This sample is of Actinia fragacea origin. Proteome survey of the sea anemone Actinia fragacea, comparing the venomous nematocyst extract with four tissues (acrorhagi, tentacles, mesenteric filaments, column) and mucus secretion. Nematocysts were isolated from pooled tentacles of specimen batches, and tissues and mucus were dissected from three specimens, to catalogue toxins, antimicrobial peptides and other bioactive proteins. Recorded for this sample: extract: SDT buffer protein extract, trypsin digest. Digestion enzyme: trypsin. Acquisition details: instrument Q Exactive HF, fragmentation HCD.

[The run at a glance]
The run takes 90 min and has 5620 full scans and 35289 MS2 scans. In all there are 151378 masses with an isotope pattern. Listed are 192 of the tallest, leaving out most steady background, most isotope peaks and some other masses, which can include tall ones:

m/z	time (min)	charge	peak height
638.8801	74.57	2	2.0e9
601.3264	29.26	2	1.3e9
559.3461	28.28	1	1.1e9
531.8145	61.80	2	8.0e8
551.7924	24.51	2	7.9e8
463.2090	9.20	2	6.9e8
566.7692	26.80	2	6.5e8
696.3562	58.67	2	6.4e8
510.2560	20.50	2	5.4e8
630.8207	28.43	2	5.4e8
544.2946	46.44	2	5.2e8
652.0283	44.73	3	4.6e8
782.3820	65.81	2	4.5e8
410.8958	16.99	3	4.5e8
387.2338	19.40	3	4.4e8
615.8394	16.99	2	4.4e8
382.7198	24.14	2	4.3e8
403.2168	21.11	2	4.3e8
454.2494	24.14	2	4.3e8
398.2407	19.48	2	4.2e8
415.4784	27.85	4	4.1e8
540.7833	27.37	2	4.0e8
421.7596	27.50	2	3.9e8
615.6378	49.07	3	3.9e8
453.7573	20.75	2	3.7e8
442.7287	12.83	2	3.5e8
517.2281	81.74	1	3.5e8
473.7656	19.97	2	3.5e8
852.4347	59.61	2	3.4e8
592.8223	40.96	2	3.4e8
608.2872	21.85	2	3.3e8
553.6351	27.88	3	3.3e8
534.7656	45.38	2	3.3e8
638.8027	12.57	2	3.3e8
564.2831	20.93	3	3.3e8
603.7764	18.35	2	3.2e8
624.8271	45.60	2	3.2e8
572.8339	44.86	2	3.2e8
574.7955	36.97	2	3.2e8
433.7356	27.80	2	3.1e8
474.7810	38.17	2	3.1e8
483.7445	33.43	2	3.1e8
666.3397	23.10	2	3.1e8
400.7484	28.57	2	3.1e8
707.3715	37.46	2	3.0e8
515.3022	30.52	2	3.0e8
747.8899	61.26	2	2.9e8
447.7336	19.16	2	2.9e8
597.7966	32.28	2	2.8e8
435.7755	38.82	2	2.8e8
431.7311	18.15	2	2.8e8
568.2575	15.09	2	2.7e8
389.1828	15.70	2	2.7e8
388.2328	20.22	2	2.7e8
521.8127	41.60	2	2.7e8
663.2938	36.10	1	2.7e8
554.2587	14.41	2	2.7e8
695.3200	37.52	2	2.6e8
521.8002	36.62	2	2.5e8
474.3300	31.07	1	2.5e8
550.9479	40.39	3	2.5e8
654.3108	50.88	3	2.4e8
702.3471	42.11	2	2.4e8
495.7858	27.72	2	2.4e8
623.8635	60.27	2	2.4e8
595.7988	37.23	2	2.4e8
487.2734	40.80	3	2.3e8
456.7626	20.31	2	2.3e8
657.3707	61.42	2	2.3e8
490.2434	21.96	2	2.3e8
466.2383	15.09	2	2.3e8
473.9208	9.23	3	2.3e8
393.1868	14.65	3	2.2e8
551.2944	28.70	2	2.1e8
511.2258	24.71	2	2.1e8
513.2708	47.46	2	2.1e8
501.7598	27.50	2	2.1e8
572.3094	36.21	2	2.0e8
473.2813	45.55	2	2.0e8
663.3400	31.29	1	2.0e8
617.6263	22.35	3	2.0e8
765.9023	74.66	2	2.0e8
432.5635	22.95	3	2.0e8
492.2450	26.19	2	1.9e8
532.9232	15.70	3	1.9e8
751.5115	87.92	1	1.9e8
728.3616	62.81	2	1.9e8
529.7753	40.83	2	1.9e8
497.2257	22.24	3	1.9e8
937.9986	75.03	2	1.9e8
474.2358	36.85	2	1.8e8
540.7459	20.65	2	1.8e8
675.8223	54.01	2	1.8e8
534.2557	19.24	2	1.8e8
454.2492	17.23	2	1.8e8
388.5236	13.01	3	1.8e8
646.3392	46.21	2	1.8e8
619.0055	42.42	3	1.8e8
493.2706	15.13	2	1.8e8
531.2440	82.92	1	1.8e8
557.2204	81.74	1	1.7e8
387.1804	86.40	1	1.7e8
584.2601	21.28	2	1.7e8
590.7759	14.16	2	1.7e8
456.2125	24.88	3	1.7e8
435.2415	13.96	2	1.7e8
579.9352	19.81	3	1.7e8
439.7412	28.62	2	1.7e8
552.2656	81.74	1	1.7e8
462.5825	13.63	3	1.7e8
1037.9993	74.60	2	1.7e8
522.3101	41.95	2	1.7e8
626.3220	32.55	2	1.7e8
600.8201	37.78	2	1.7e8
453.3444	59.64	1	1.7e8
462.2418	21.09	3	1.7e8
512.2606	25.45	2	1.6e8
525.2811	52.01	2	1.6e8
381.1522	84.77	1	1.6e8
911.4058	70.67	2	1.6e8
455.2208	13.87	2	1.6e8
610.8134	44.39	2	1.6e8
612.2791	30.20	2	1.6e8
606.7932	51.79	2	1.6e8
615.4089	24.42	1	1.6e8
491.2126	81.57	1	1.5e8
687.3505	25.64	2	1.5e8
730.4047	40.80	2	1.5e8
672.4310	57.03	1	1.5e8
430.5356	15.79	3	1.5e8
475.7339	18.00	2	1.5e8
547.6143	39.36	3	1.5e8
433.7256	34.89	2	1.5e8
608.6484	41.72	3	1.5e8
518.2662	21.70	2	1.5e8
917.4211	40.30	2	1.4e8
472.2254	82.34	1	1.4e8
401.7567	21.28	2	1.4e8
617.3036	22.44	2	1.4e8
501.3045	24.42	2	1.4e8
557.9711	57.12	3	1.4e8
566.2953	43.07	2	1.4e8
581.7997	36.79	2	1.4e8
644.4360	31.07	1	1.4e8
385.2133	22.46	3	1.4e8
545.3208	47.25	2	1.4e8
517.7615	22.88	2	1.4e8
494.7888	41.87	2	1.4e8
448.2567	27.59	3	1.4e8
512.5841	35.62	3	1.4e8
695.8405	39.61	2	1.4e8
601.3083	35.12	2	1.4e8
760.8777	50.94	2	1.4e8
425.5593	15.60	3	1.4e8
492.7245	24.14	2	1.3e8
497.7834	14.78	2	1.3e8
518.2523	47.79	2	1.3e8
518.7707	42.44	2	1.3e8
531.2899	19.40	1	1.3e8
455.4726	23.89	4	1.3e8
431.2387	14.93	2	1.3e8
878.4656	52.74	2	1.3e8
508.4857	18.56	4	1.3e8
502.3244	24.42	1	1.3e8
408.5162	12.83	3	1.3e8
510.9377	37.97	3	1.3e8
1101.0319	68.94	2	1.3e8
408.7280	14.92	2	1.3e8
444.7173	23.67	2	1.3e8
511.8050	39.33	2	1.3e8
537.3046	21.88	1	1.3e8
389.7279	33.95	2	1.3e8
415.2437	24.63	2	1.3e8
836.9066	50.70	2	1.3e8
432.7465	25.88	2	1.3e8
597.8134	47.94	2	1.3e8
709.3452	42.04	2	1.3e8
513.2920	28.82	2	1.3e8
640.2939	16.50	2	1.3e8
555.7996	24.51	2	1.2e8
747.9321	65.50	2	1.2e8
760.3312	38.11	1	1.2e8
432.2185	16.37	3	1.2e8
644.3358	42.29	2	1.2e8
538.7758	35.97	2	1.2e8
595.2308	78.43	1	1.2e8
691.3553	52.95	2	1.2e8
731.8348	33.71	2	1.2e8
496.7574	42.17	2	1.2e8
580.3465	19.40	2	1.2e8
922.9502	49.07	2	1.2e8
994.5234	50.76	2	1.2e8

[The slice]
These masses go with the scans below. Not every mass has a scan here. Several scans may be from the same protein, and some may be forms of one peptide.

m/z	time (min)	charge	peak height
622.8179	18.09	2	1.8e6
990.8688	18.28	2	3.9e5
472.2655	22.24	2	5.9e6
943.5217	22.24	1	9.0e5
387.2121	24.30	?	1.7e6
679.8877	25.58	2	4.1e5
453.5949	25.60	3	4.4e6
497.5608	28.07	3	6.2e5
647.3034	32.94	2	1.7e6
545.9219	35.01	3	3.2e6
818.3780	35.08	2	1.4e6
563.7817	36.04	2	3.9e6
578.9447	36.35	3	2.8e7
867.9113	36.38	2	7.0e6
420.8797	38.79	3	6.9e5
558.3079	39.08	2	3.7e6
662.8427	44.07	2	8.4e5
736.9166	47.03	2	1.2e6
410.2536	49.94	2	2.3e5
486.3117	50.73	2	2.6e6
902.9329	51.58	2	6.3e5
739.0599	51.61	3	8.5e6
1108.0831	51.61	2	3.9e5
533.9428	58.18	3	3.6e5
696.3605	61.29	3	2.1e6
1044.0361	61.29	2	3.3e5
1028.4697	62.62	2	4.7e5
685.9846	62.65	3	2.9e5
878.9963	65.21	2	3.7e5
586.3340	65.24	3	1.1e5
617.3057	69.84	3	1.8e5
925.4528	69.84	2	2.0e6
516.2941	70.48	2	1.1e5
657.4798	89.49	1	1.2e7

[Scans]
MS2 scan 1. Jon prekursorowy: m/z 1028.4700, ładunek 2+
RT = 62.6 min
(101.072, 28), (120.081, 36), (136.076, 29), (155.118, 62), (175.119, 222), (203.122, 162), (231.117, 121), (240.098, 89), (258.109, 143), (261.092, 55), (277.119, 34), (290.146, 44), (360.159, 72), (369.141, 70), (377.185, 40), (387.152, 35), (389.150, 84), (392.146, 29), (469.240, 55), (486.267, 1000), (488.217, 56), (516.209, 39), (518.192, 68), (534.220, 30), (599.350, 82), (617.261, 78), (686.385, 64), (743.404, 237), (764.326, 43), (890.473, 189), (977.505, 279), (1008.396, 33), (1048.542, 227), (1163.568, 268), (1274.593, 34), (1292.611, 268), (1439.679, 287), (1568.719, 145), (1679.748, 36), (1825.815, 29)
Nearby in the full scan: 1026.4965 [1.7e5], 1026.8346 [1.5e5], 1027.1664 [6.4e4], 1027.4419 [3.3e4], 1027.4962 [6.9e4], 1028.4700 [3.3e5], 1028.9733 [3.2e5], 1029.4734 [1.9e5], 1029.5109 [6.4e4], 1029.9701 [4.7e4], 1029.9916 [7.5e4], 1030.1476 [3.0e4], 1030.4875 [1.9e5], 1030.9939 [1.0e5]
Assignments: imm. Q (101.072); imm. F (120.081); y1 (175.119); a2 (203.122); b2 (231.117); internal EQ-H2O (240.098); internal EQ (258.109); internal ME (261.092); internal EF (277.119); y2 (290.146); b3 (360.159); internal EQE-H2O (369.141); internal EQE (387.152); internal MEQ (389.150); internal FED (392.146); y4-NH3 (469.240); y4 (486.267); b4 (488.217); internal MEQE (518.192); internal EQEF (534.220); y5 (599.350); b5 (617.261); y6 (686.385); y7 (743.404); b6 (764.326); y8 (890.473); y9 (977.505); b8 (1008.396); y10 (1048.542); y11 (1163.568); y12-H2O (1274.593); y12 (1292.611); y13 (1439.679); y14 (1568.719); y15-NH3 (1679.748); y16 (1825.815)
Rank 1: VMEQEFEDASFGSIPVDR (confidence 99%)
From: Adhesion G protein-coupled receptor B2-like isoform X1 (LOC116303512, A0A6P8IPX3, Actinia tenebrosa)

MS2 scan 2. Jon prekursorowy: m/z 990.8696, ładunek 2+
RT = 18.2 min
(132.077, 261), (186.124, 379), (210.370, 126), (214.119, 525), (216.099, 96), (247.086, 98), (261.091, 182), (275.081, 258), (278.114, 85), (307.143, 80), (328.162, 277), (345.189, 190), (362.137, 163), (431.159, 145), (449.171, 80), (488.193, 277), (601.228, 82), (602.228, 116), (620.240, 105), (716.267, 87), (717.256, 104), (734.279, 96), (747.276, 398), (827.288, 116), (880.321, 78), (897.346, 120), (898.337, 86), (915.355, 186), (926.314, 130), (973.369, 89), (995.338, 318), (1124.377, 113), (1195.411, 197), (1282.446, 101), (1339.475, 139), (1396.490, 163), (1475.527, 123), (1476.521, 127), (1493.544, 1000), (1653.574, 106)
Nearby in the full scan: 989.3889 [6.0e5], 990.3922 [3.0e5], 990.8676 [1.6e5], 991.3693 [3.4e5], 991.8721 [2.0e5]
Assignments: nothing assigned
Rank 1: no reliable match

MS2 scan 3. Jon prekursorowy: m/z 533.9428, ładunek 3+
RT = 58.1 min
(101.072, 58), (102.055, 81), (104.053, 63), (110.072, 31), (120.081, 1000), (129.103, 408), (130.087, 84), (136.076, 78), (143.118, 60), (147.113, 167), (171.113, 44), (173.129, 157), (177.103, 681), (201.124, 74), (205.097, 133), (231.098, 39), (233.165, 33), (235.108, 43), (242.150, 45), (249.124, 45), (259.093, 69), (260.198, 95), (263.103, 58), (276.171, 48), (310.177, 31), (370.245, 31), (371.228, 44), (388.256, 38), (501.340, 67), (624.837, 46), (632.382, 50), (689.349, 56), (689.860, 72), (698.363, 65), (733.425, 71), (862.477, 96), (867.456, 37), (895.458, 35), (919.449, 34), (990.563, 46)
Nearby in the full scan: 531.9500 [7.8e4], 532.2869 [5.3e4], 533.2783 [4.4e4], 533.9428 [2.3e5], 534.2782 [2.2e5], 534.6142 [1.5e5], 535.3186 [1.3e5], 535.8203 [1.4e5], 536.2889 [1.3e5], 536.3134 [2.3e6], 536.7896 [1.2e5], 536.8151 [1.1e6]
Assignments: imm. Q (101.072); imm. E (102.055); imm. M (104.053); imm. F (120.081); y1-H2O (129.103); y1-NH3 (130.087); y1 (147.113); a2 (177.103); b2 (205.097); internal ET (231.098); internal LQ (242.150); internal EE (259.093); y2 (260.198); internal FK (276.171); y3-H2O (370.245); y3-NH3 (371.228); y3 (388.256); y4 (501.340); y10-H2O++ (624.837); y5 (632.382); y11++ (698.363); y6 (733.425); y7 (862.477); y8 (990.563)
Rank 1: GFEEFKETMLQLK (confidence 99%)
From: Calpain-B-like isoform X1 (LOC116292719, A0A6P8HTG6, Actinia tenebrosa)

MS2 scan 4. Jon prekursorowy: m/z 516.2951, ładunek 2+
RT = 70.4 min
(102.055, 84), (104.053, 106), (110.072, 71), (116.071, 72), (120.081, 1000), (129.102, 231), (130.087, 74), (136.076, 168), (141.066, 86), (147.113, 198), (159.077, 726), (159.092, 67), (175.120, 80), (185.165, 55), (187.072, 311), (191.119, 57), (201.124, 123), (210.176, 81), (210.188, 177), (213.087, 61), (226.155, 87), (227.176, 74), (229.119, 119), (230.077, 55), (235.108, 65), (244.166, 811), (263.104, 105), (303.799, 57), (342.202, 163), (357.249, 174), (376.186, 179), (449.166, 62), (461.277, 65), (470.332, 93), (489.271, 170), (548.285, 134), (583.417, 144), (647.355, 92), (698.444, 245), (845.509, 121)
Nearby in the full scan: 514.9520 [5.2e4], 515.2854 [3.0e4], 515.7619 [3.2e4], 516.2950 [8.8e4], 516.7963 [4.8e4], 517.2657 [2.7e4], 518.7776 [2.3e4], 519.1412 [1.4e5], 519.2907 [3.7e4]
Assignments: imm. F (120.081); y1-H2O (129.102); y1-NH3 (130.087); y1 (147.113); a2 (159.077); b2 (187.072); internal DI-CO (201.124); y2-H2O (226.155); internal IL (227.176); internal DI (229.119); internal FD-CO (235.108); y2 (244.166); internal FD (263.104); internal DIL (342.202); y3 (357.249); internal FDI (376.186); b4 (449.166); y4 (470.332); internal FDIL (489.271); y5 (583.417); y6 (698.444); y7 (845.509)
Rank 1: DAFDILLPK (confidence 99%)
From: Adenylosuccinate lyase (LOC116302052, A0A6P8IJY9, Actinia tenebrosa)

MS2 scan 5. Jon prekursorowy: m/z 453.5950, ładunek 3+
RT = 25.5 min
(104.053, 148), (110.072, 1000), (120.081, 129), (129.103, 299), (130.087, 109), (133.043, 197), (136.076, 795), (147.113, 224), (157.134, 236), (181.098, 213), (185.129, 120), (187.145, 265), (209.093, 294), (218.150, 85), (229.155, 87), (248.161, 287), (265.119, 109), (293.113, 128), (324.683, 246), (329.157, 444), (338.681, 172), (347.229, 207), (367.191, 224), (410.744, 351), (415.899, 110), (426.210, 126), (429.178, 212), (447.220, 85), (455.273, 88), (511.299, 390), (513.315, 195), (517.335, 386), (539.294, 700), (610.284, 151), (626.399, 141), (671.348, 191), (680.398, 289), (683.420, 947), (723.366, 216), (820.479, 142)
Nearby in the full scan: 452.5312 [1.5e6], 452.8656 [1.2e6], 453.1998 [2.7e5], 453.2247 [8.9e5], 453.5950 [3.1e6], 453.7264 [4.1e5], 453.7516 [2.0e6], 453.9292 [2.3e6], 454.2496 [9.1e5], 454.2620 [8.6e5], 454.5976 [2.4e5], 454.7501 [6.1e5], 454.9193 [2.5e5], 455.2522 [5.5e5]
Assignments: imm. H (110.072); y2 (229.155); b3 (329.157); b6++ (338.681); b7++ (367.191); y7++ (410.744); b4 (426.210); internal GIQR (455.273); a5 (511.299); y4 (513.315); b5 (539.294); y5 (626.399); y6 (683.420); y7 (820.479)
Rank 1: GRDPLHGIQRPL (confidence 99%)
From: Uncharacterized protein LOC116296656 (LOC116296656, A0A6P8I6C6, Actinia tenebrosa)

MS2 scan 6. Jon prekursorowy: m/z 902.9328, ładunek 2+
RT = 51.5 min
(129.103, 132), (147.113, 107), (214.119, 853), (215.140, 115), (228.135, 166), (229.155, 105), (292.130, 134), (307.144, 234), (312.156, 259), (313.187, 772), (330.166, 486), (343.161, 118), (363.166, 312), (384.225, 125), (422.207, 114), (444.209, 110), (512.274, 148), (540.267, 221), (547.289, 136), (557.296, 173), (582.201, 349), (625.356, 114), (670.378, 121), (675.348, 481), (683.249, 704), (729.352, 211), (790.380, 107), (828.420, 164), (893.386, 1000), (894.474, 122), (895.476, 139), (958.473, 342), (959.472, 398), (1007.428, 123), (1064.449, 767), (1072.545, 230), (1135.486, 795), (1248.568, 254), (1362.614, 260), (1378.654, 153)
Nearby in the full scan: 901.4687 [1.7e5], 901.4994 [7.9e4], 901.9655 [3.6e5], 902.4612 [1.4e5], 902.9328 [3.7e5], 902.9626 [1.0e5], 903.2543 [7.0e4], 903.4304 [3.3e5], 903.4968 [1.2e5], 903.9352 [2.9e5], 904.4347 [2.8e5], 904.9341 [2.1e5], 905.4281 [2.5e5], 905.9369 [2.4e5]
Assignments: y1-H2O (129.103); y1 (147.113); b2 (215.140); internal LN (228.135); y2 (307.144); b3-H2O (312.156); b3 (330.166); internal DLN (343.161); internal TDLN (444.209); b5-NH3 (540.267); b5 (557.296); y4 (582.201); b6 (670.378); y5 (683.249); y13-H2O++ (729.352); y7 (893.386); b9-H2O (894.474); b9-H2O isotope (895.476); y8 (1007.428); y9 (1064.449); y10 (1135.486); y11 (1248.568); y12 (1362.614)
Rank 1: LTDLNLAGNPITC[+57.0215]DC[+57.0215]K (confidence 99%)
From: Adhesion G protein-coupled receptor B2-like isoform X1 (LOC116303512, A0A6P8IPX3, Actinia tenebrosa)

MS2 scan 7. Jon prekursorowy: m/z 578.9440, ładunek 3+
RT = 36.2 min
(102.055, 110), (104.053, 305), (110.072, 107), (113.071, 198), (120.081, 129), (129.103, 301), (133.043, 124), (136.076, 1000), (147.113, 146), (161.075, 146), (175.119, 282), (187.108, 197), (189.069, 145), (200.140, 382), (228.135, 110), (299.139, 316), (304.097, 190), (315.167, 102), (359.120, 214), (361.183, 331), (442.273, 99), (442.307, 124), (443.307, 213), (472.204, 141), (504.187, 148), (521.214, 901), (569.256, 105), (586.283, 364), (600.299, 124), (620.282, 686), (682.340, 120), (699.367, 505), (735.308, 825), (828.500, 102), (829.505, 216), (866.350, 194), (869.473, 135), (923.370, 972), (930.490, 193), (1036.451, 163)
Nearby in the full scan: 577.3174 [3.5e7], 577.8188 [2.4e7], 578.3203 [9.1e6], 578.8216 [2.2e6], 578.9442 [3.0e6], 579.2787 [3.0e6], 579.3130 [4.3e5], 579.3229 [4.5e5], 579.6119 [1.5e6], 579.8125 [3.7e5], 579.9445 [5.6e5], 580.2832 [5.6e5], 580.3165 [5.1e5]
Assignments: imm. E (102.055); imm. M (104.053); imm. C(cam) (133.043); internal GM-CO (161.075); y1 (175.119); internal GM (189.069); internal GMD (304.097); internal DNE (359.120); y3 (361.183); internal DNEI (472.204); y4-NH3 (504.187); y4 (521.214); b5-NH3 (569.256); b5 (586.283); y5 (620.282); b6-NH3 (682.340); b6 (699.367); y6 (735.308); y7 (866.350); b8 (869.473); y8 (923.370); y9 (1036.451)
Rank 1: VKDNEIIGMDVC[+57.0215]GER (confidence 99%)
From: Uncharacterized protein LOC116296656 (LOC116296656, A0A6P8I6C6, Actinia tenebrosa)

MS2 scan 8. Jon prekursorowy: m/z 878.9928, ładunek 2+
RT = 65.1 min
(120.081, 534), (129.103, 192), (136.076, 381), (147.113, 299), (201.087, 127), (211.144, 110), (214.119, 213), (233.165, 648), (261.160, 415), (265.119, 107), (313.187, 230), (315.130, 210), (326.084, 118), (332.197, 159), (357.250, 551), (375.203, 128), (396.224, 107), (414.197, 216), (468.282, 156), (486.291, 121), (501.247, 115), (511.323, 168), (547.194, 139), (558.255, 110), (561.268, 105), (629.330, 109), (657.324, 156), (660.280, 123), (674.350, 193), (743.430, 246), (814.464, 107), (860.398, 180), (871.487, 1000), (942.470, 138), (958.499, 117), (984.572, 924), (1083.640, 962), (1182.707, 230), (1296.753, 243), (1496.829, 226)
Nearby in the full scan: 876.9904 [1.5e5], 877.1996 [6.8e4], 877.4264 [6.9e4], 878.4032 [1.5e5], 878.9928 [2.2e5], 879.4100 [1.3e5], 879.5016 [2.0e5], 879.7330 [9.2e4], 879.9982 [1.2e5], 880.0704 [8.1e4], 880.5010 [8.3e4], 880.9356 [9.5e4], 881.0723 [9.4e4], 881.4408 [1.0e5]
Assignments: imm. F (120.081); y1-H2O (129.103); y1 (147.113); internal AE (201.087); internal PL (211.144); internal NV (214.119); a2 (233.165); b2 (261.160); internal NVV (313.187); internal AEN (315.130); b3 (332.197); y3 (357.250); internal AENV (414.197); y4-H2O (468.282); y4 (486.291); b5-NH3 (558.255); b6-NH3 (657.324); b6 (674.350); y7 (743.430); y8 (814.464); y9 (871.487); y10 (984.572); y11 (1083.640); y12 (1182.707); y13 (1296.753); y15 (1496.829)
Rank 1: FIAENVVLGAGTVEPLK (confidence 90%)
From: Adhesion G protein-coupled receptor B2-like isoform X1 (LOC116303512, A0A6P8IPX3, Actinia tenebrosa)

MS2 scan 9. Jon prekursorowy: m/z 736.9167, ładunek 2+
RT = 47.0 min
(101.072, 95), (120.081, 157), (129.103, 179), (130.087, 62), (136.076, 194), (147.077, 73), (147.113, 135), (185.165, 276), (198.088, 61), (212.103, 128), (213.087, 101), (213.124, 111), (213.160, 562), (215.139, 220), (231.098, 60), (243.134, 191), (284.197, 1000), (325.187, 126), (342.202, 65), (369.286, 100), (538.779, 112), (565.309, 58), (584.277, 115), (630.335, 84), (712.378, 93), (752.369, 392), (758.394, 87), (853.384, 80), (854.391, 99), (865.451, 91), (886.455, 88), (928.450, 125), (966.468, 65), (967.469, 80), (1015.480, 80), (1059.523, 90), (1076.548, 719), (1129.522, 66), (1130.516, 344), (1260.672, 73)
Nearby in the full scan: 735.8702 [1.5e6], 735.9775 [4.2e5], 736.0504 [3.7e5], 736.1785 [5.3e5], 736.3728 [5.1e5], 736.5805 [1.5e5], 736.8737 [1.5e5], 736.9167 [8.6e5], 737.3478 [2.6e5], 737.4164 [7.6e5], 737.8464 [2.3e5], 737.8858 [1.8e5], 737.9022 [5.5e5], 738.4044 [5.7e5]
Assignments: imm. Q (101.072); a2 (185.165); internal PN (212.103); b2 (213.160); b3 (284.197); internal LPN (325.187); y10++ (538.779); y5 (584.277); internal PNLPAH (630.335); y7 (752.369); y8 (865.451); y10-NH3 (1059.523); y10 (1076.548); y12 (1260.672)
Rank 1: LVALPNLPAHQQTA (confidence 90%)
From: Uncharacterized protein LOC116300823 (LOC116300823, A0A6P8IFX5, Actinia tenebrosa)

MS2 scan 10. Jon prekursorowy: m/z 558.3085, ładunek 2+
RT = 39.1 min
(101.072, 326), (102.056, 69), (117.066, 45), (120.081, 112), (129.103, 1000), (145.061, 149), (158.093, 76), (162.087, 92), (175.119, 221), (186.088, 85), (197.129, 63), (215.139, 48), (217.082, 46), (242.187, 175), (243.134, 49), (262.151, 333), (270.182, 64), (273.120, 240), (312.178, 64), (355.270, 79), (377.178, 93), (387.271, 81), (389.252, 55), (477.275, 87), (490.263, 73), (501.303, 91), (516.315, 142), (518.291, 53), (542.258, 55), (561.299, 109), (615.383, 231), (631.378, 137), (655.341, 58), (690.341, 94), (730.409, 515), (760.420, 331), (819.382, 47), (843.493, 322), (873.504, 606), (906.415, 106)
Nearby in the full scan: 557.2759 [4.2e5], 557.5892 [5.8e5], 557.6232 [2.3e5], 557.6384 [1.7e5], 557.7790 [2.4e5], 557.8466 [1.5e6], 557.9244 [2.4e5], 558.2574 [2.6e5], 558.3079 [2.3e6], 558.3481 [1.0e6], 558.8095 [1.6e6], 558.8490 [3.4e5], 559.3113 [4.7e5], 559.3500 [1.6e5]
Assignments: imm. Q (101.072); imm. E (102.056); a2 (117.066); b2 (145.061); y1-NH3 (158.093); y1 (175.119); b3 (273.120); y3 (387.271); y8-H2O++ (477.275); y4 (516.315); y5 (615.383); y6 (730.409); y7 (843.493)
Rank 1: SGQIDVELVR (confidence 99%)
From: Calpain-B-like isoform X1 (LOC116292719, A0A6P8HTG6, Actinia tenebrosa)

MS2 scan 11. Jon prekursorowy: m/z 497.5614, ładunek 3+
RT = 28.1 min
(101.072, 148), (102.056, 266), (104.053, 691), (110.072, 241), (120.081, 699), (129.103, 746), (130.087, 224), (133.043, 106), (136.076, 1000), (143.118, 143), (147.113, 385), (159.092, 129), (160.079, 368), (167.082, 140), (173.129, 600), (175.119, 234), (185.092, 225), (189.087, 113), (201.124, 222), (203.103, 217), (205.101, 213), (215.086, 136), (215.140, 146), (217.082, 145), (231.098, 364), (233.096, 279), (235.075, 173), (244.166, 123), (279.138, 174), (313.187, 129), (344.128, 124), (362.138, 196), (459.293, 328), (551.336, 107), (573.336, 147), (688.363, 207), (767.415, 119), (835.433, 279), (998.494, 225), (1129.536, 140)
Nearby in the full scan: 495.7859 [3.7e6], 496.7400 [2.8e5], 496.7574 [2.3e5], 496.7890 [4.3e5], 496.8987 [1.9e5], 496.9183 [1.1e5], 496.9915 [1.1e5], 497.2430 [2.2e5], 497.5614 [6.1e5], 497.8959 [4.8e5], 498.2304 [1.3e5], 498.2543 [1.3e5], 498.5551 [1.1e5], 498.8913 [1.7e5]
Assignments: imm. E (102.056); imm. M (104.053); imm. F (120.081); y1-H2O (129.103); y1-NH3 (130.087); imm. Y (136.076); y1 (147.113); internal PS-H2O (167.082); internal PS (185.092); internal TE-CO (203.103); a2 (205.101); b2-H2O (215.086); internal TE (231.098); b2 (233.096); internal PSK (313.187); b3-H2O (344.128); b3 (362.138); y4 (459.293); y5 (573.336); y6 (688.363); y7 (835.433); y8 (998.494); y9 (1129.536)
Rank 1: MTEMYFDNPSKK (confidence 99%)
From: Uncharacterized protein LOC116307431 (LOC116307431, A0A6P8J1S5, Actinia tenebrosa)

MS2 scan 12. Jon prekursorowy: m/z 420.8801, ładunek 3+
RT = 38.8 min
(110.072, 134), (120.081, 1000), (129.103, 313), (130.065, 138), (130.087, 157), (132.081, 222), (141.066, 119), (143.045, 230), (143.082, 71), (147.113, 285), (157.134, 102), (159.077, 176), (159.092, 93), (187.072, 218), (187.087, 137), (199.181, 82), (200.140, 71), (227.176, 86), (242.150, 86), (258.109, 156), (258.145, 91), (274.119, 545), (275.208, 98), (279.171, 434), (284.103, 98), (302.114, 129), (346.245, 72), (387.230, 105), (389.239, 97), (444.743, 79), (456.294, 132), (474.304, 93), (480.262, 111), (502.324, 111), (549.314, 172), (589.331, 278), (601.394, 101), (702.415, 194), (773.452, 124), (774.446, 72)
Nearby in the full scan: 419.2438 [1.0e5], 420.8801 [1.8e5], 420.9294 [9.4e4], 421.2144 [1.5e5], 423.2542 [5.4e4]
Assignments: y1-H2O (129.103); y1-NH3 (130.087); y1 (147.113); imm. W (159.092); internal ADA (258.109); a2 (274.119); y2 (275.208); b2-H2O (284.103); b2 (302.114); y3 (346.245); y7++ (387.230); y8++ (444.743); y4-H2O (456.294); y4 (474.304); y9++ (480.262); y5 (589.331); y6 (702.415); y7 (773.452)
Rank 1: DWADALDQAKK (confidence 99%)
From: Uncharacterized protein LOC116300823 (LOC116300823, A0A6P8IFX5, Actinia tenebrosa)

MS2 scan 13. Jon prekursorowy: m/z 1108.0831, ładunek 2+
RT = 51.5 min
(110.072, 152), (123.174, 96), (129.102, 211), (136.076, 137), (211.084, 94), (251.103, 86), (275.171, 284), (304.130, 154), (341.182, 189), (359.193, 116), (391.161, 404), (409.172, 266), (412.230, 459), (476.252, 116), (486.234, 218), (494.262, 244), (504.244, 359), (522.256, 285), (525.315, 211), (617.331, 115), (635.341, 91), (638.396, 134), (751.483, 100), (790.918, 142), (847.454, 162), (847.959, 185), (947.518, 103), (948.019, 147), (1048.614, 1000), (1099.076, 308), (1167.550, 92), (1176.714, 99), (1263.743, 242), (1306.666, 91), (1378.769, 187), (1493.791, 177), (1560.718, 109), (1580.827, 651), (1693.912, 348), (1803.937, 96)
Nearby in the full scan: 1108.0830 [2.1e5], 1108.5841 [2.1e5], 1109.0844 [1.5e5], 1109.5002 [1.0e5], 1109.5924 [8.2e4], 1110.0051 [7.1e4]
Assignments: imm. H (110.072); y1-H2O (129.102); imm. Y (136.076); b2 (251.103); y3 (275.171); b3-H2O (304.130); internal SASI (359.193); b4-H2O (391.161); b4 (409.172); y4 (412.230); a5 (494.262); b5-H2O (504.244); b5 (522.256); y5 (525.315); b6-H2O (617.331); b6 (635.341); y6 (638.396); y7 (751.483); y15++ (790.918); y16++ (847.454); y16++ isotope (847.959); y18++ (947.518); y18++ isotope (948.019); y10 (1048.614); p-H2O++ (1099.076); b11 (1167.550); y11 (1176.714); y12 (1263.743); y13 (1378.769); y14 (1493.791); y15 (1580.827); y16 (1693.912); b17 (1803.937)
Rank 1: YSASIISDDSKPAELLLHGAK (confidence 99%)
From: Uncharacterized protein LOC116296656 (LOC116296656, A0A6P8I6C6, Actinia tenebrosa)

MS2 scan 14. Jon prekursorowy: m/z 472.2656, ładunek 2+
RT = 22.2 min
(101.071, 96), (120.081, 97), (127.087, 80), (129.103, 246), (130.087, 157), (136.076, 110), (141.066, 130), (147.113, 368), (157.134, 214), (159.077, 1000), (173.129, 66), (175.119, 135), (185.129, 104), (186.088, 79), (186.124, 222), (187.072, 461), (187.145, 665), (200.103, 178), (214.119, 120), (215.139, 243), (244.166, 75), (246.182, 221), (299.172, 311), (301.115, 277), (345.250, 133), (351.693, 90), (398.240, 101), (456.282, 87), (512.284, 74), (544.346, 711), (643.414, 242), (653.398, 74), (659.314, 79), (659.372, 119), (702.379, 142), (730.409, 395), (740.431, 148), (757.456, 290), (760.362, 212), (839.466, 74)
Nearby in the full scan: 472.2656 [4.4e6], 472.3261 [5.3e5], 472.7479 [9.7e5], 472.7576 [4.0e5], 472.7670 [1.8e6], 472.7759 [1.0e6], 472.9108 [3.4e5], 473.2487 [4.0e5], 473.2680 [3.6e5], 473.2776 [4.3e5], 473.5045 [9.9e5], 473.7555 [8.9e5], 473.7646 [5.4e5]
Assignments: imm. Q (101.071); y1-H2O (129.103); y1-NH3 (130.087); y1 (147.113); a2 (159.077); internal AN (186.088); internal NV-CO (186.124); b2 (187.072); internal AQ (200.103); internal NV (214.119); y2 (246.182); internal VAQ (299.172); b3 (301.115); y3 (345.250); internal VAQV (398.240); y4-NH3 (456.282); y5 (544.346); y6 (643.414); y7-NH3 (740.431); y7 (757.456)
Rank 1: DANVAQVVK (confidence 99%)
From: a variant or close relative of Uncharacterized protein LOC116300823 (LOC116300823, A0A6P8IFX5, Actinia tenebrosa)

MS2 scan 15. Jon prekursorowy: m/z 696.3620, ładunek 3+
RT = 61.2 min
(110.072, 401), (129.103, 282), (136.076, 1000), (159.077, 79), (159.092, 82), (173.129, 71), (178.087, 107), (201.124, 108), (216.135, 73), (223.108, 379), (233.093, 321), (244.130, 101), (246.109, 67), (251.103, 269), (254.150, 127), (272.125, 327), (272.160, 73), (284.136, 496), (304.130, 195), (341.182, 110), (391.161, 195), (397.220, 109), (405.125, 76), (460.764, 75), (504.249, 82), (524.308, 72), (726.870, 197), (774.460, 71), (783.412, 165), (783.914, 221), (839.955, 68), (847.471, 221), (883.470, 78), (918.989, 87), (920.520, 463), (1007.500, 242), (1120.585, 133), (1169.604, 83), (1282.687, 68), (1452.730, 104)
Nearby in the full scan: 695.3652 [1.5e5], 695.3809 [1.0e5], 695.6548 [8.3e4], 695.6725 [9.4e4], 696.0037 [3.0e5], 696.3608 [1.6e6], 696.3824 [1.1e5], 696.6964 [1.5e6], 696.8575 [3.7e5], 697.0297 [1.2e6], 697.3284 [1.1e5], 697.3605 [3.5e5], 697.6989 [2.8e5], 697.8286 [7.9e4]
Against scan 13, the neutral mass is about 128.09 Da lighter. The peaks in common include that scan's b2. Shifted by that mass, divided by the ion's charge: scan 13's y4 to 284.136 (y3 here), y5 to 397.220 (y4 here), y10 to 920.520 (y9 here), y15 to 1452.730 (y14 here), y15++ to 726.870 (y14++ here).
Assignments: imm. H (110.072); imm. Y (136.076); internal SA (159.077); internal SI-CO (173.129); internal SI (201.124); internal SK (216.135); a2 (223.108); b2-H2O (233.093); internal SAS (246.109); b2 (251.103); internal ASI-H2O (254.150); internal ASI (272.160); y3 (284.136); b3-H2O (304.130); b4-H2O (391.161); y4 (397.220); internal SDDS (405.125); y9++ (460.764); b5-H2O (504.249); internal PAELL (524.308); y14++ (726.870); y15++ (783.412); y15++ isotope (783.914); y16++ (839.955); y17++ (883.470); y18++ (918.989); y9 (920.520); y14 (1452.730)
Rank 1: YSASIISDDSKPAELLLHGA (confidence 90%)
From: Uncharacterized protein LOC116296656 (LOC116296656, A0A6P8I6C6, Actinia tenebrosa)

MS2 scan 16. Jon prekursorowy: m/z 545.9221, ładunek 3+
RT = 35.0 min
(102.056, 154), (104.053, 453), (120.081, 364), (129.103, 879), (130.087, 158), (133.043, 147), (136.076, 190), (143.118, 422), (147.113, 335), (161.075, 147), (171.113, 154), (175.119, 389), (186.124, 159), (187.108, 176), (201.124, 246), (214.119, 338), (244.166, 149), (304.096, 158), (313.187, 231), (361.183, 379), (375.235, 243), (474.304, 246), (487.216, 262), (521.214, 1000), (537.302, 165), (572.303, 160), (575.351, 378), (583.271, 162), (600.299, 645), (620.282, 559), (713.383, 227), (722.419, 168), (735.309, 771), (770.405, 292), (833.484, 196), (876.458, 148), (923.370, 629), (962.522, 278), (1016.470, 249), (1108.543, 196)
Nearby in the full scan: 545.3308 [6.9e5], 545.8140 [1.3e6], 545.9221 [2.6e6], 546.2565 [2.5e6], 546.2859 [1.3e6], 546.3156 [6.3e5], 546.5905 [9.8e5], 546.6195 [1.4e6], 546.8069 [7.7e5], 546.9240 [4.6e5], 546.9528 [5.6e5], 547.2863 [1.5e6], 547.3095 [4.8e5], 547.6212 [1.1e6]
Compared with scan 7, this peptide measures about 99.07 Da lighter. The peaks in common include that scan's y1, y3, y4, y5, y6 and y8. Shifted by that mass: scan 7's b5 to 487.216 (b4 here), b6 to 600.299 (b5 here), b8 to 770.405 (b7 here).
Assignments: imm. E (102.056); imm. M (104.053); imm. C(cam) (133.043); internal IG-CO (143.118); internal IG (171.113); y1 (175.119); internal GMD (304.096); y3 (361.183); b4 (487.216); y4 (521.214); a5 (572.303); b5-NH3 (583.271); b5 (600.299); y5 (620.282); b6 (713.383); y6 (735.309); b7 (770.405); y8 (923.370); b9 (1016.470)
Rank 1: KDNEIIGMDVC[+57.0215]GER (confidence 99%)
From: Uncharacterized protein LOC116296656 (LOC116296656, A0A6P8I6C6, Actinia tenebrosa)

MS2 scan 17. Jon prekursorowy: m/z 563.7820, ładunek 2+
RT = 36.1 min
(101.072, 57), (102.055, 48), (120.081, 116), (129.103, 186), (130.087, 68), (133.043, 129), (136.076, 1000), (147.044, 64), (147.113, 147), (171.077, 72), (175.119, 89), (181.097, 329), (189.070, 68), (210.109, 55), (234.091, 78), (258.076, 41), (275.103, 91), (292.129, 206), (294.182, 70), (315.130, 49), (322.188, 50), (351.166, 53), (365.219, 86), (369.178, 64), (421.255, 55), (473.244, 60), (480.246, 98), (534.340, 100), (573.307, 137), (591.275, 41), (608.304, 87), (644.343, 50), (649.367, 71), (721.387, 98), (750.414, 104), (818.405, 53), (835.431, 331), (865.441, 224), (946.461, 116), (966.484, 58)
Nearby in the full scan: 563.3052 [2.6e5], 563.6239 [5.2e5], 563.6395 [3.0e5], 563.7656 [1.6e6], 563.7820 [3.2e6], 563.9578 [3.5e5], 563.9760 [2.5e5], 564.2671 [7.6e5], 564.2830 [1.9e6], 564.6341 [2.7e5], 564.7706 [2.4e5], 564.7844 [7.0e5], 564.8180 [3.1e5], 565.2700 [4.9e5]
Assignments: imm. Q (101.072); imm. F (120.081); y1-H2O (129.103); y1-NH3 (130.087); imm. Y (136.076); y1 (147.113); b2-NH3 (275.103); b2 (292.129); y2 (294.182); internal QDA (315.130); y3 (365.219); y8-H2O++ (473.244); y4 (480.246); y5-NH3 (591.275); y5 (608.304); y6 (721.387); y7-NH3 (818.405); y7 (835.431); y8-NH3 (946.461)
Rank 1: YQNLQDAFK (confidence 99%)
From: Uncharacterized protein LOC116300823 (LOC116300823, A0A6P8IFX5, Actinia tenebrosa)

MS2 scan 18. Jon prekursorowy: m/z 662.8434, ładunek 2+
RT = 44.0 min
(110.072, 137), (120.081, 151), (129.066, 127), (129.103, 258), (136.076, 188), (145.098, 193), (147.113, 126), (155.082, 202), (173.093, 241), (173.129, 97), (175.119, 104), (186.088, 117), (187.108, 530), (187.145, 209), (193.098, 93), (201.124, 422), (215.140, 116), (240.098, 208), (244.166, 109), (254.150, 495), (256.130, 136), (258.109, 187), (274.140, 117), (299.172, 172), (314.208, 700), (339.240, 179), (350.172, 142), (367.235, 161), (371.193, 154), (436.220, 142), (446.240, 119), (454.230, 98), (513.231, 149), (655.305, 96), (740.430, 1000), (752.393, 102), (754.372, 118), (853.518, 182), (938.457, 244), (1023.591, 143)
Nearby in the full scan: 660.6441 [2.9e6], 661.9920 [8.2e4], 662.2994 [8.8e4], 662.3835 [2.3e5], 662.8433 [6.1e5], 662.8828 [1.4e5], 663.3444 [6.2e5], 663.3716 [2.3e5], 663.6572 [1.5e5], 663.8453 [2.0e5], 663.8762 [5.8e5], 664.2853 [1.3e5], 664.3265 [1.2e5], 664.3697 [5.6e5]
Assignments: imm. F (120.081); y1-H2O (129.103); a2 (145.098); y1 (147.113); b2-H2O (155.082); b2 (173.093); b3-H2O (256.130); b3 (274.140); y7 (752.393); y9 (938.457)
Rank 1: TATIDAGFSLSNK (confidence 90%)
From: Calpain-B-like isoform X1 (LOC116292719, A0A6P8HTG6, Actinia tenebrosa)

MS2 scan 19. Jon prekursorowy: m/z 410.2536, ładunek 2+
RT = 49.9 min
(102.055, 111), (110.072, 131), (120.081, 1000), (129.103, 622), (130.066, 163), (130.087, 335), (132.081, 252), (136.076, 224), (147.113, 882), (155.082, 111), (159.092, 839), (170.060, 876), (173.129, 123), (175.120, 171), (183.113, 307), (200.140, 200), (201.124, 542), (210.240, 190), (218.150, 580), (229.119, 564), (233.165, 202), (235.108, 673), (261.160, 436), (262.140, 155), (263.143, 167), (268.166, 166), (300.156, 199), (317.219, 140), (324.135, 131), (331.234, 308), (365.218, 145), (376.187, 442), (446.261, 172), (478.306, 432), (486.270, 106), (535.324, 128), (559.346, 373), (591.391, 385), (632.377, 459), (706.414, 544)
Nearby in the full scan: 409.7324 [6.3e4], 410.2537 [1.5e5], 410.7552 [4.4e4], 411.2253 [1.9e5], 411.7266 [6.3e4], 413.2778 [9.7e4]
Assignments: imm. F (120.081); y1-H2O (129.103); y1-NH3 (130.087); y1 (147.113); y2-H2O (200.140); a2 (201.124); y2 (218.150); b2 (229.119); y3 (331.234); internal DIF (376.187); y4 (478.306); y5 (591.391); y6 (706.414)
Rank 1: LDIFLAK (confidence 50%); alternatively LDIFIAK (confidence 50%)
From: Polycystic kidney disease protein 1-like 2 (LOC116301062, A0A6P8IGR9, Actinia tenebrosa)

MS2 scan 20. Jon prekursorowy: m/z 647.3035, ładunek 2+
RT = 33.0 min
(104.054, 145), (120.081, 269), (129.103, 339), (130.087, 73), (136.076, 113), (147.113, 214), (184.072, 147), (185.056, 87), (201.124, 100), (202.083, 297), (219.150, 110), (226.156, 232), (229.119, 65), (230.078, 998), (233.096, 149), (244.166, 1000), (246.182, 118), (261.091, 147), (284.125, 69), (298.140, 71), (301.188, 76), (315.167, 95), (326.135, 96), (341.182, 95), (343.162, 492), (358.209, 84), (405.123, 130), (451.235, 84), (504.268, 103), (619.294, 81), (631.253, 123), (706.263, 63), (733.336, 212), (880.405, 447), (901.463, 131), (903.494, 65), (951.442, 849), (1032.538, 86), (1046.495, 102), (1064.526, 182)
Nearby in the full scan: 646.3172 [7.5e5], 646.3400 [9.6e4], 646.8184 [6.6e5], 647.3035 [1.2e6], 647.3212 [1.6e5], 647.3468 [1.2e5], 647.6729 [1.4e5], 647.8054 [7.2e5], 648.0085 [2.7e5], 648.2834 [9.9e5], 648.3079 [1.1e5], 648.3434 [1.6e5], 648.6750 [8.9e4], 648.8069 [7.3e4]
Assignments: imm. F (120.081); y1-H2O (129.103); y1-NH3 (130.087); y1 (147.113); internal DI-CO (201.124); a2 (202.083); internal DI (229.119); b2 (230.078); y2 (246.182); a3 (315.167); b3-NH3 (326.135); b3 (343.162); y4 (504.268); y5 (619.294); y6 (733.336); y7 (880.405); y8 (951.442); y9 (1064.526)
Rank 1: NDIAFNDEEVK (confidence 99%)
From: Adhesion G protein-coupled receptor B2-like isoform X1 (LOC116303512, A0A6P8IPX3, Actinia tenebrosa)

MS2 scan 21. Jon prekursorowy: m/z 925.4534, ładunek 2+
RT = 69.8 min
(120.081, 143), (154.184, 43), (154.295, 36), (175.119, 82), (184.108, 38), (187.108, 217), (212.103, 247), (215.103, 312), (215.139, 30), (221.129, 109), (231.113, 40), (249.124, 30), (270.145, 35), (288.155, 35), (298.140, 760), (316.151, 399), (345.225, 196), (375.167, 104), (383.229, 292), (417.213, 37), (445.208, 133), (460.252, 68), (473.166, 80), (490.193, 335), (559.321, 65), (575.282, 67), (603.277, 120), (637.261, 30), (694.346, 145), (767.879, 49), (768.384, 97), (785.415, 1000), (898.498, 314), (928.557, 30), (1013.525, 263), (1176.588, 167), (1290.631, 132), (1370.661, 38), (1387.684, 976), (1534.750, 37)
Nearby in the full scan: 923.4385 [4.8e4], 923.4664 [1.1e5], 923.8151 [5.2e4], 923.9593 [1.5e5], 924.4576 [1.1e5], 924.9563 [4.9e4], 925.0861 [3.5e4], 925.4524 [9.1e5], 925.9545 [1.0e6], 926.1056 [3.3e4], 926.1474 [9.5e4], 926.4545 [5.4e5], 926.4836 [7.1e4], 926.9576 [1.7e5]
Assignments: imm. F (120.081); y1 (175.119); internal PN-CO (184.108); a2 (187.108); internal PN (212.103); b2 (215.103); internal TF-CO (221.129); internal TF-H2O (231.113); internal TF (249.124); a3 (288.155); b3-H2O (298.140); b3 (316.151); y3 (345.225); internal PNY (375.167); b4-H2O (445.208); y4 (460.252); internal PNYD (490.193); y5 (559.321); internal PNYDI (603.277); y12++ (694.346); y13++ (767.879); y7-NH3 (768.384); y7 (785.415); y8 (898.498); y9 (1013.525); y10 (1176.588); y11 (1290.631); y12-NH3 (1370.661); y12 (1387.684); y13 (1534.750)
Rank 1: DVTFPNYDIPEVDAVR (confidence 99%)
From: Adhesion G protein-coupled receptor B2-like isoform X1 (LOC116303512, A0A6P8IPX3, Actinia tenebrosa)

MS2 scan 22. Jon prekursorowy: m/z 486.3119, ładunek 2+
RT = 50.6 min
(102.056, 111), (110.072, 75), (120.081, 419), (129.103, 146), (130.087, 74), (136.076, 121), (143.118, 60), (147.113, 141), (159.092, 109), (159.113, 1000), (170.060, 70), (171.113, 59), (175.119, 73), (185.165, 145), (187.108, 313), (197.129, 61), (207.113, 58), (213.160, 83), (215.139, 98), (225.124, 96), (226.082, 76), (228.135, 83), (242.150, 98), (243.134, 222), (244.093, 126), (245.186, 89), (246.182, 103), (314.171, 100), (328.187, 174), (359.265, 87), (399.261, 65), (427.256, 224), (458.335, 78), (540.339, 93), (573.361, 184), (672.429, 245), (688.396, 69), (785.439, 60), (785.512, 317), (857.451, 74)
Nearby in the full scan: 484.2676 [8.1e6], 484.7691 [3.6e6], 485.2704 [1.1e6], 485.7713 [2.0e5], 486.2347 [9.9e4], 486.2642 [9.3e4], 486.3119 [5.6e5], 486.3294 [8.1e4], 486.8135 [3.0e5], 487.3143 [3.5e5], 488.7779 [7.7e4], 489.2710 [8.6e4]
Assignments: y1-H2O (129.103); y1-NH3 (130.087); y1 (147.113); a2 (159.113); internal VI-CO (185.165); b2 (187.108); internal VI (213.160); y2 (246.182); internal VDV (314.171); internal IVD (328.187); y3 (359.265); b4 (399.261); internal VIVD (427.256); y4 (458.335); y5 (573.361); y6 (672.429); y7 (785.512)
Rank 1: SVIVDVLVK (confidence 99%)
From: Adhesion G protein-coupled receptor B2-like isoform X1 (LOC116303512, A0A6P8IPX3, Actinia tenebrosa)

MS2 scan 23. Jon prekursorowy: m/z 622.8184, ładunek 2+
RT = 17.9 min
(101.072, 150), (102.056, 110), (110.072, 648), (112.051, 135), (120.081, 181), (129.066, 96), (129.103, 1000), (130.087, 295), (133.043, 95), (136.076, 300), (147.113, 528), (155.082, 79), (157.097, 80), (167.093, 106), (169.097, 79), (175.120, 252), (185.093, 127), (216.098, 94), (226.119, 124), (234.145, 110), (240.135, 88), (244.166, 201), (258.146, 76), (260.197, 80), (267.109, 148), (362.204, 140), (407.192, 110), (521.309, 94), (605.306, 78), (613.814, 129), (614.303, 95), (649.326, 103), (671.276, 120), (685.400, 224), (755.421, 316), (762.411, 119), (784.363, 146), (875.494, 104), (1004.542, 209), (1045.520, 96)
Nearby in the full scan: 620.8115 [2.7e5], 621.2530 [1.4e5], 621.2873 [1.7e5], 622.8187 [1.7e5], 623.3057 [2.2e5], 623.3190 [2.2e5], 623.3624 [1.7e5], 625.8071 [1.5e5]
Assignments: imm. Q (101.072); imm. E (102.056); imm. H (110.072); imm. F (120.081); y1-H2O (129.103); y1-NH3 (130.087); y1 (147.113); y2-NH3 (258.146); b2 (267.109); y3 (362.204); p-H2O++ (613.814); p-NH3++ (614.303); b5 (671.276); b6 (784.363)
Rank 1: HEQEFIVSQK (confidence 99%)
From: Adhesion G protein-coupled receptor B2-like isoform X1 (LOC116303512, A0A6P8IPX3, Actinia tenebrosa)

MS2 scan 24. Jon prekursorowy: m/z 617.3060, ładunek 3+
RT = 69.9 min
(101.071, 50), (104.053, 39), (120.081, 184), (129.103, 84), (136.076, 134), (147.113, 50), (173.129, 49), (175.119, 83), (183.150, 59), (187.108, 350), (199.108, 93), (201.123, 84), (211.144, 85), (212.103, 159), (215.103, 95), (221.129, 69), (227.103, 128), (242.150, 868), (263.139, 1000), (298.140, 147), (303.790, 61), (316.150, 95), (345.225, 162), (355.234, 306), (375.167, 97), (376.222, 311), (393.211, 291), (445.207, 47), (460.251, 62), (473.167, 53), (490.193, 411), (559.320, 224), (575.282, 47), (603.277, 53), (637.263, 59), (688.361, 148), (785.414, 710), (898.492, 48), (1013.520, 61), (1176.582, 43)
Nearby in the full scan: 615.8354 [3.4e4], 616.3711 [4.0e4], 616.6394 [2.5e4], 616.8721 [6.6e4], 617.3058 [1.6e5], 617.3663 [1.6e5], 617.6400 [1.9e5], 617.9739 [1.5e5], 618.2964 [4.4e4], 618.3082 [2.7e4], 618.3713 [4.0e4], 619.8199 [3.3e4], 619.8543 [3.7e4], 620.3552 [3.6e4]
The same neutral mass as scan 21, at another charge and at about the same time. The peaks in common include that scan's y1, y3, y4, y5, y7, y8, y9 and y10.
Assignments: imm. F (120.081); imm. Y (136.076); internal VT-CO (173.129); y1 (175.119); internal IP-CO (183.150); a2 (187.108); internal PE-CO (199.108); internal VT (201.123); internal IP (211.144); internal PN (212.103); b2 (215.103); internal PE (227.103); b3-H2O (298.140); b3 (316.150); y3 (345.225); internal PNY (375.167); y7++ (393.211); b4-H2O (445.207); y4 (460.251); internal PNYD (490.193); y5 (559.320); internal PNYDI (603.277); y6 (688.361); y7 (785.414); y8 (898.492); y9 (1013.520); y10 (1176.582)
Rank 1: DVTFPNYDIPEVDAVR (confidence 99%)
From: Adhesion G protein-coupled receptor B2-like isoform X1 (LOC116303512, A0A6P8IPX3, Actinia tenebrosa)

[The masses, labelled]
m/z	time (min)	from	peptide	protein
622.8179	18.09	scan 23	HEQEFIVSQK	Adhesion G protein-coupled receptor B2-like isoform X1 (A0A6P8IPX3)
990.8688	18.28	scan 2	unlabelled	-
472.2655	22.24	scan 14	DANVAQVVK	a variant or close relative of Uncharacterized protein LOC116300823 (A0A6P8IFX5)
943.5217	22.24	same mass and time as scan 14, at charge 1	DANVAQVVK	a variant or close relative of Uncharacterized protein LOC116300823 (A0A6P8IFX5)
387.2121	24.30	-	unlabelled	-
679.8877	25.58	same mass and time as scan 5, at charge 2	GRDPLHGIQRPL	Uncharacterized protein LOC116296656 (A0A6P8I6C6)
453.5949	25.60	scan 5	GRDPLHGIQRPL	Uncharacterized protein LOC116296656 (A0A6P8I6C6)
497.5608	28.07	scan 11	MTEMYFDNPSKK	Uncharacterized protein LOC116307431 (A0A6P8J1S5)
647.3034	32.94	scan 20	NDIAFNDEEVK	Adhesion G protein-coupled receptor B2-like isoform X1 (A0A6P8IPX3)
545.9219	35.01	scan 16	KDNEIIGMDVC[+57.0215]GER	Uncharacterized protein LOC116296656 (A0A6P8I6C6)
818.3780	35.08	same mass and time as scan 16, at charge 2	KDNEIIGMDVC[+57.0215]GER	Uncharacterized protein LOC116296656 (A0A6P8I6C6)
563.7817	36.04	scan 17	YQNLQDAFK	Uncharacterized protein LOC116300823 (A0A6P8IFX5)
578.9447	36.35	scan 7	VKDNEIIGMDVC[+57.0215]GER	Uncharacterized protein LOC116296656 (A0A6P8I6C6)
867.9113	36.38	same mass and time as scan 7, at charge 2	VKDNEIIGMDVC[+57.0215]GER	Uncharacterized protein LOC116296656 (A0A6P8I6C6)
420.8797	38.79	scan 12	DWADALDQAKK	Uncharacterized protein LOC116300823 (A0A6P8IFX5)
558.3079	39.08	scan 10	SGQIDVELVR	Calpain-B-like isoform X1 (A0A6P8HTG6)
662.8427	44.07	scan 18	TATIDAGFSLSNK	Calpain-B-like isoform X1 (A0A6P8HTG6)
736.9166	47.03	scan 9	LVALPNLPAHQQTA	Uncharacterized protein LOC116300823 (A0A6P8IFX5)
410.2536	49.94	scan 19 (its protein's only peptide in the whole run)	LDIFLAK (I or L uncertain)	Polycystic kidney disease protein 1-like 2 (A0A6P8IGR9) (rests on one peptide)
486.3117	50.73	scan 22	SVIVDVLVK	Adhesion G protein-coupled receptor B2-like isoform X1 (A0A6P8IPX3)
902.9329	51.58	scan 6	LTDLNLAGNPITC[+57.0215]DC[+57.0215]K	Adhesion G protein-coupled receptor B2-like isoform X1 (A0A6P8IPX3)
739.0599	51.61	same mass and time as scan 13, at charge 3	YSASIISDDSKPAELLLHGAK	Uncharacterized protein LOC116296656 (A0A6P8I6C6)
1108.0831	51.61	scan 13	YSASIISDDSKPAELLLHGAK	Uncharacterized protein LOC116296656 (A0A6P8I6C6)
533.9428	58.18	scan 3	GFEEFKETMLQLK	Calpain-B-like isoform X1 (A0A6P8HTG6)
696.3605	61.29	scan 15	YSASIISDDSKPAELLLHGA	Uncharacterized protein LOC116296656 (A0A6P8I6C6)
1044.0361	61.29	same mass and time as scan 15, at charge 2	YSASIISDDSKPAELLLHGA	Uncharacterized protein LOC116296656 (A0A6P8I6C6)
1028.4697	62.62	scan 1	VMEQEFEDASFGSIPVDR	Adhesion G protein-coupled receptor B2-like isoform X1 (A0A6P8IPX3)
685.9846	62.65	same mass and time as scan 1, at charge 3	VMEQEFEDASFGSIPVDR	Adhesion G protein-coupled receptor B2-like isoform X1 (A0A6P8IPX3)
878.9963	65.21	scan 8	FIAENVVLGAGTVEPLK	Adhesion G protein-coupled receptor B2-like isoform X1 (A0A6P8IPX3)
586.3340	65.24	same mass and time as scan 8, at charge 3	FIAENVVLGAGTVEPLK	Adhesion G protein-coupled receptor B2-like isoform X1 (A0A6P8IPX3)
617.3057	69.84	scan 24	DVTFPNYDIPEVDAVR	Adhesion G protein-coupled receptor B2-like isoform X1 (A0A6P8IPX3)
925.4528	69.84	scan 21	DVTFPNYDIPEVDAVR	Adhesion G protein-coupled receptor B2-like isoform X1 (A0A6P8IPX3)
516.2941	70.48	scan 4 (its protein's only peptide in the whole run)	DAFDILLPK	Adenylosuccinate lyase (A0A6P8IJY9) (rests on one peptide)
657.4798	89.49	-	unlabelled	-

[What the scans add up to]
- Scans 1, 6, 8, 20, 21, 22, 23 and 24: 7 peptides of Adhesion G protein-coupled receptor B2-like isoform X1 (LOC116303512, A0A6P8IPX3, Actinia tenebrosa). These scans cover residues 84-99, 520-528, 540-557, 685-695, 709-718, 751-767 and 771-786 of its 1620 residues.
- Scans 3, 10 and 18: 3 peptides of Calpain-B-like isoform X1 (LOC116292719, A0A6P8HTG6, Actinia tenebrosa). These scans cover residues 246-255, 565-577 and 601-613 of its 671 residues.
- Scans 5, 7, 13, 15 and 16: 5 peptides of Uncharacterized protein LOC116296656 (LOC116296656, A0A6P8I6C6, Actinia tenebrosa). These scans cover residues 61-93 and 96-110 of its 115 residues.
- Scans 9, 12, 14 and 17: 4 peptides of Uncharacterized protein LOC116300823 (LOC116300823, A0A6P8IFX5, Actinia tenebrosa) or of its close relatives.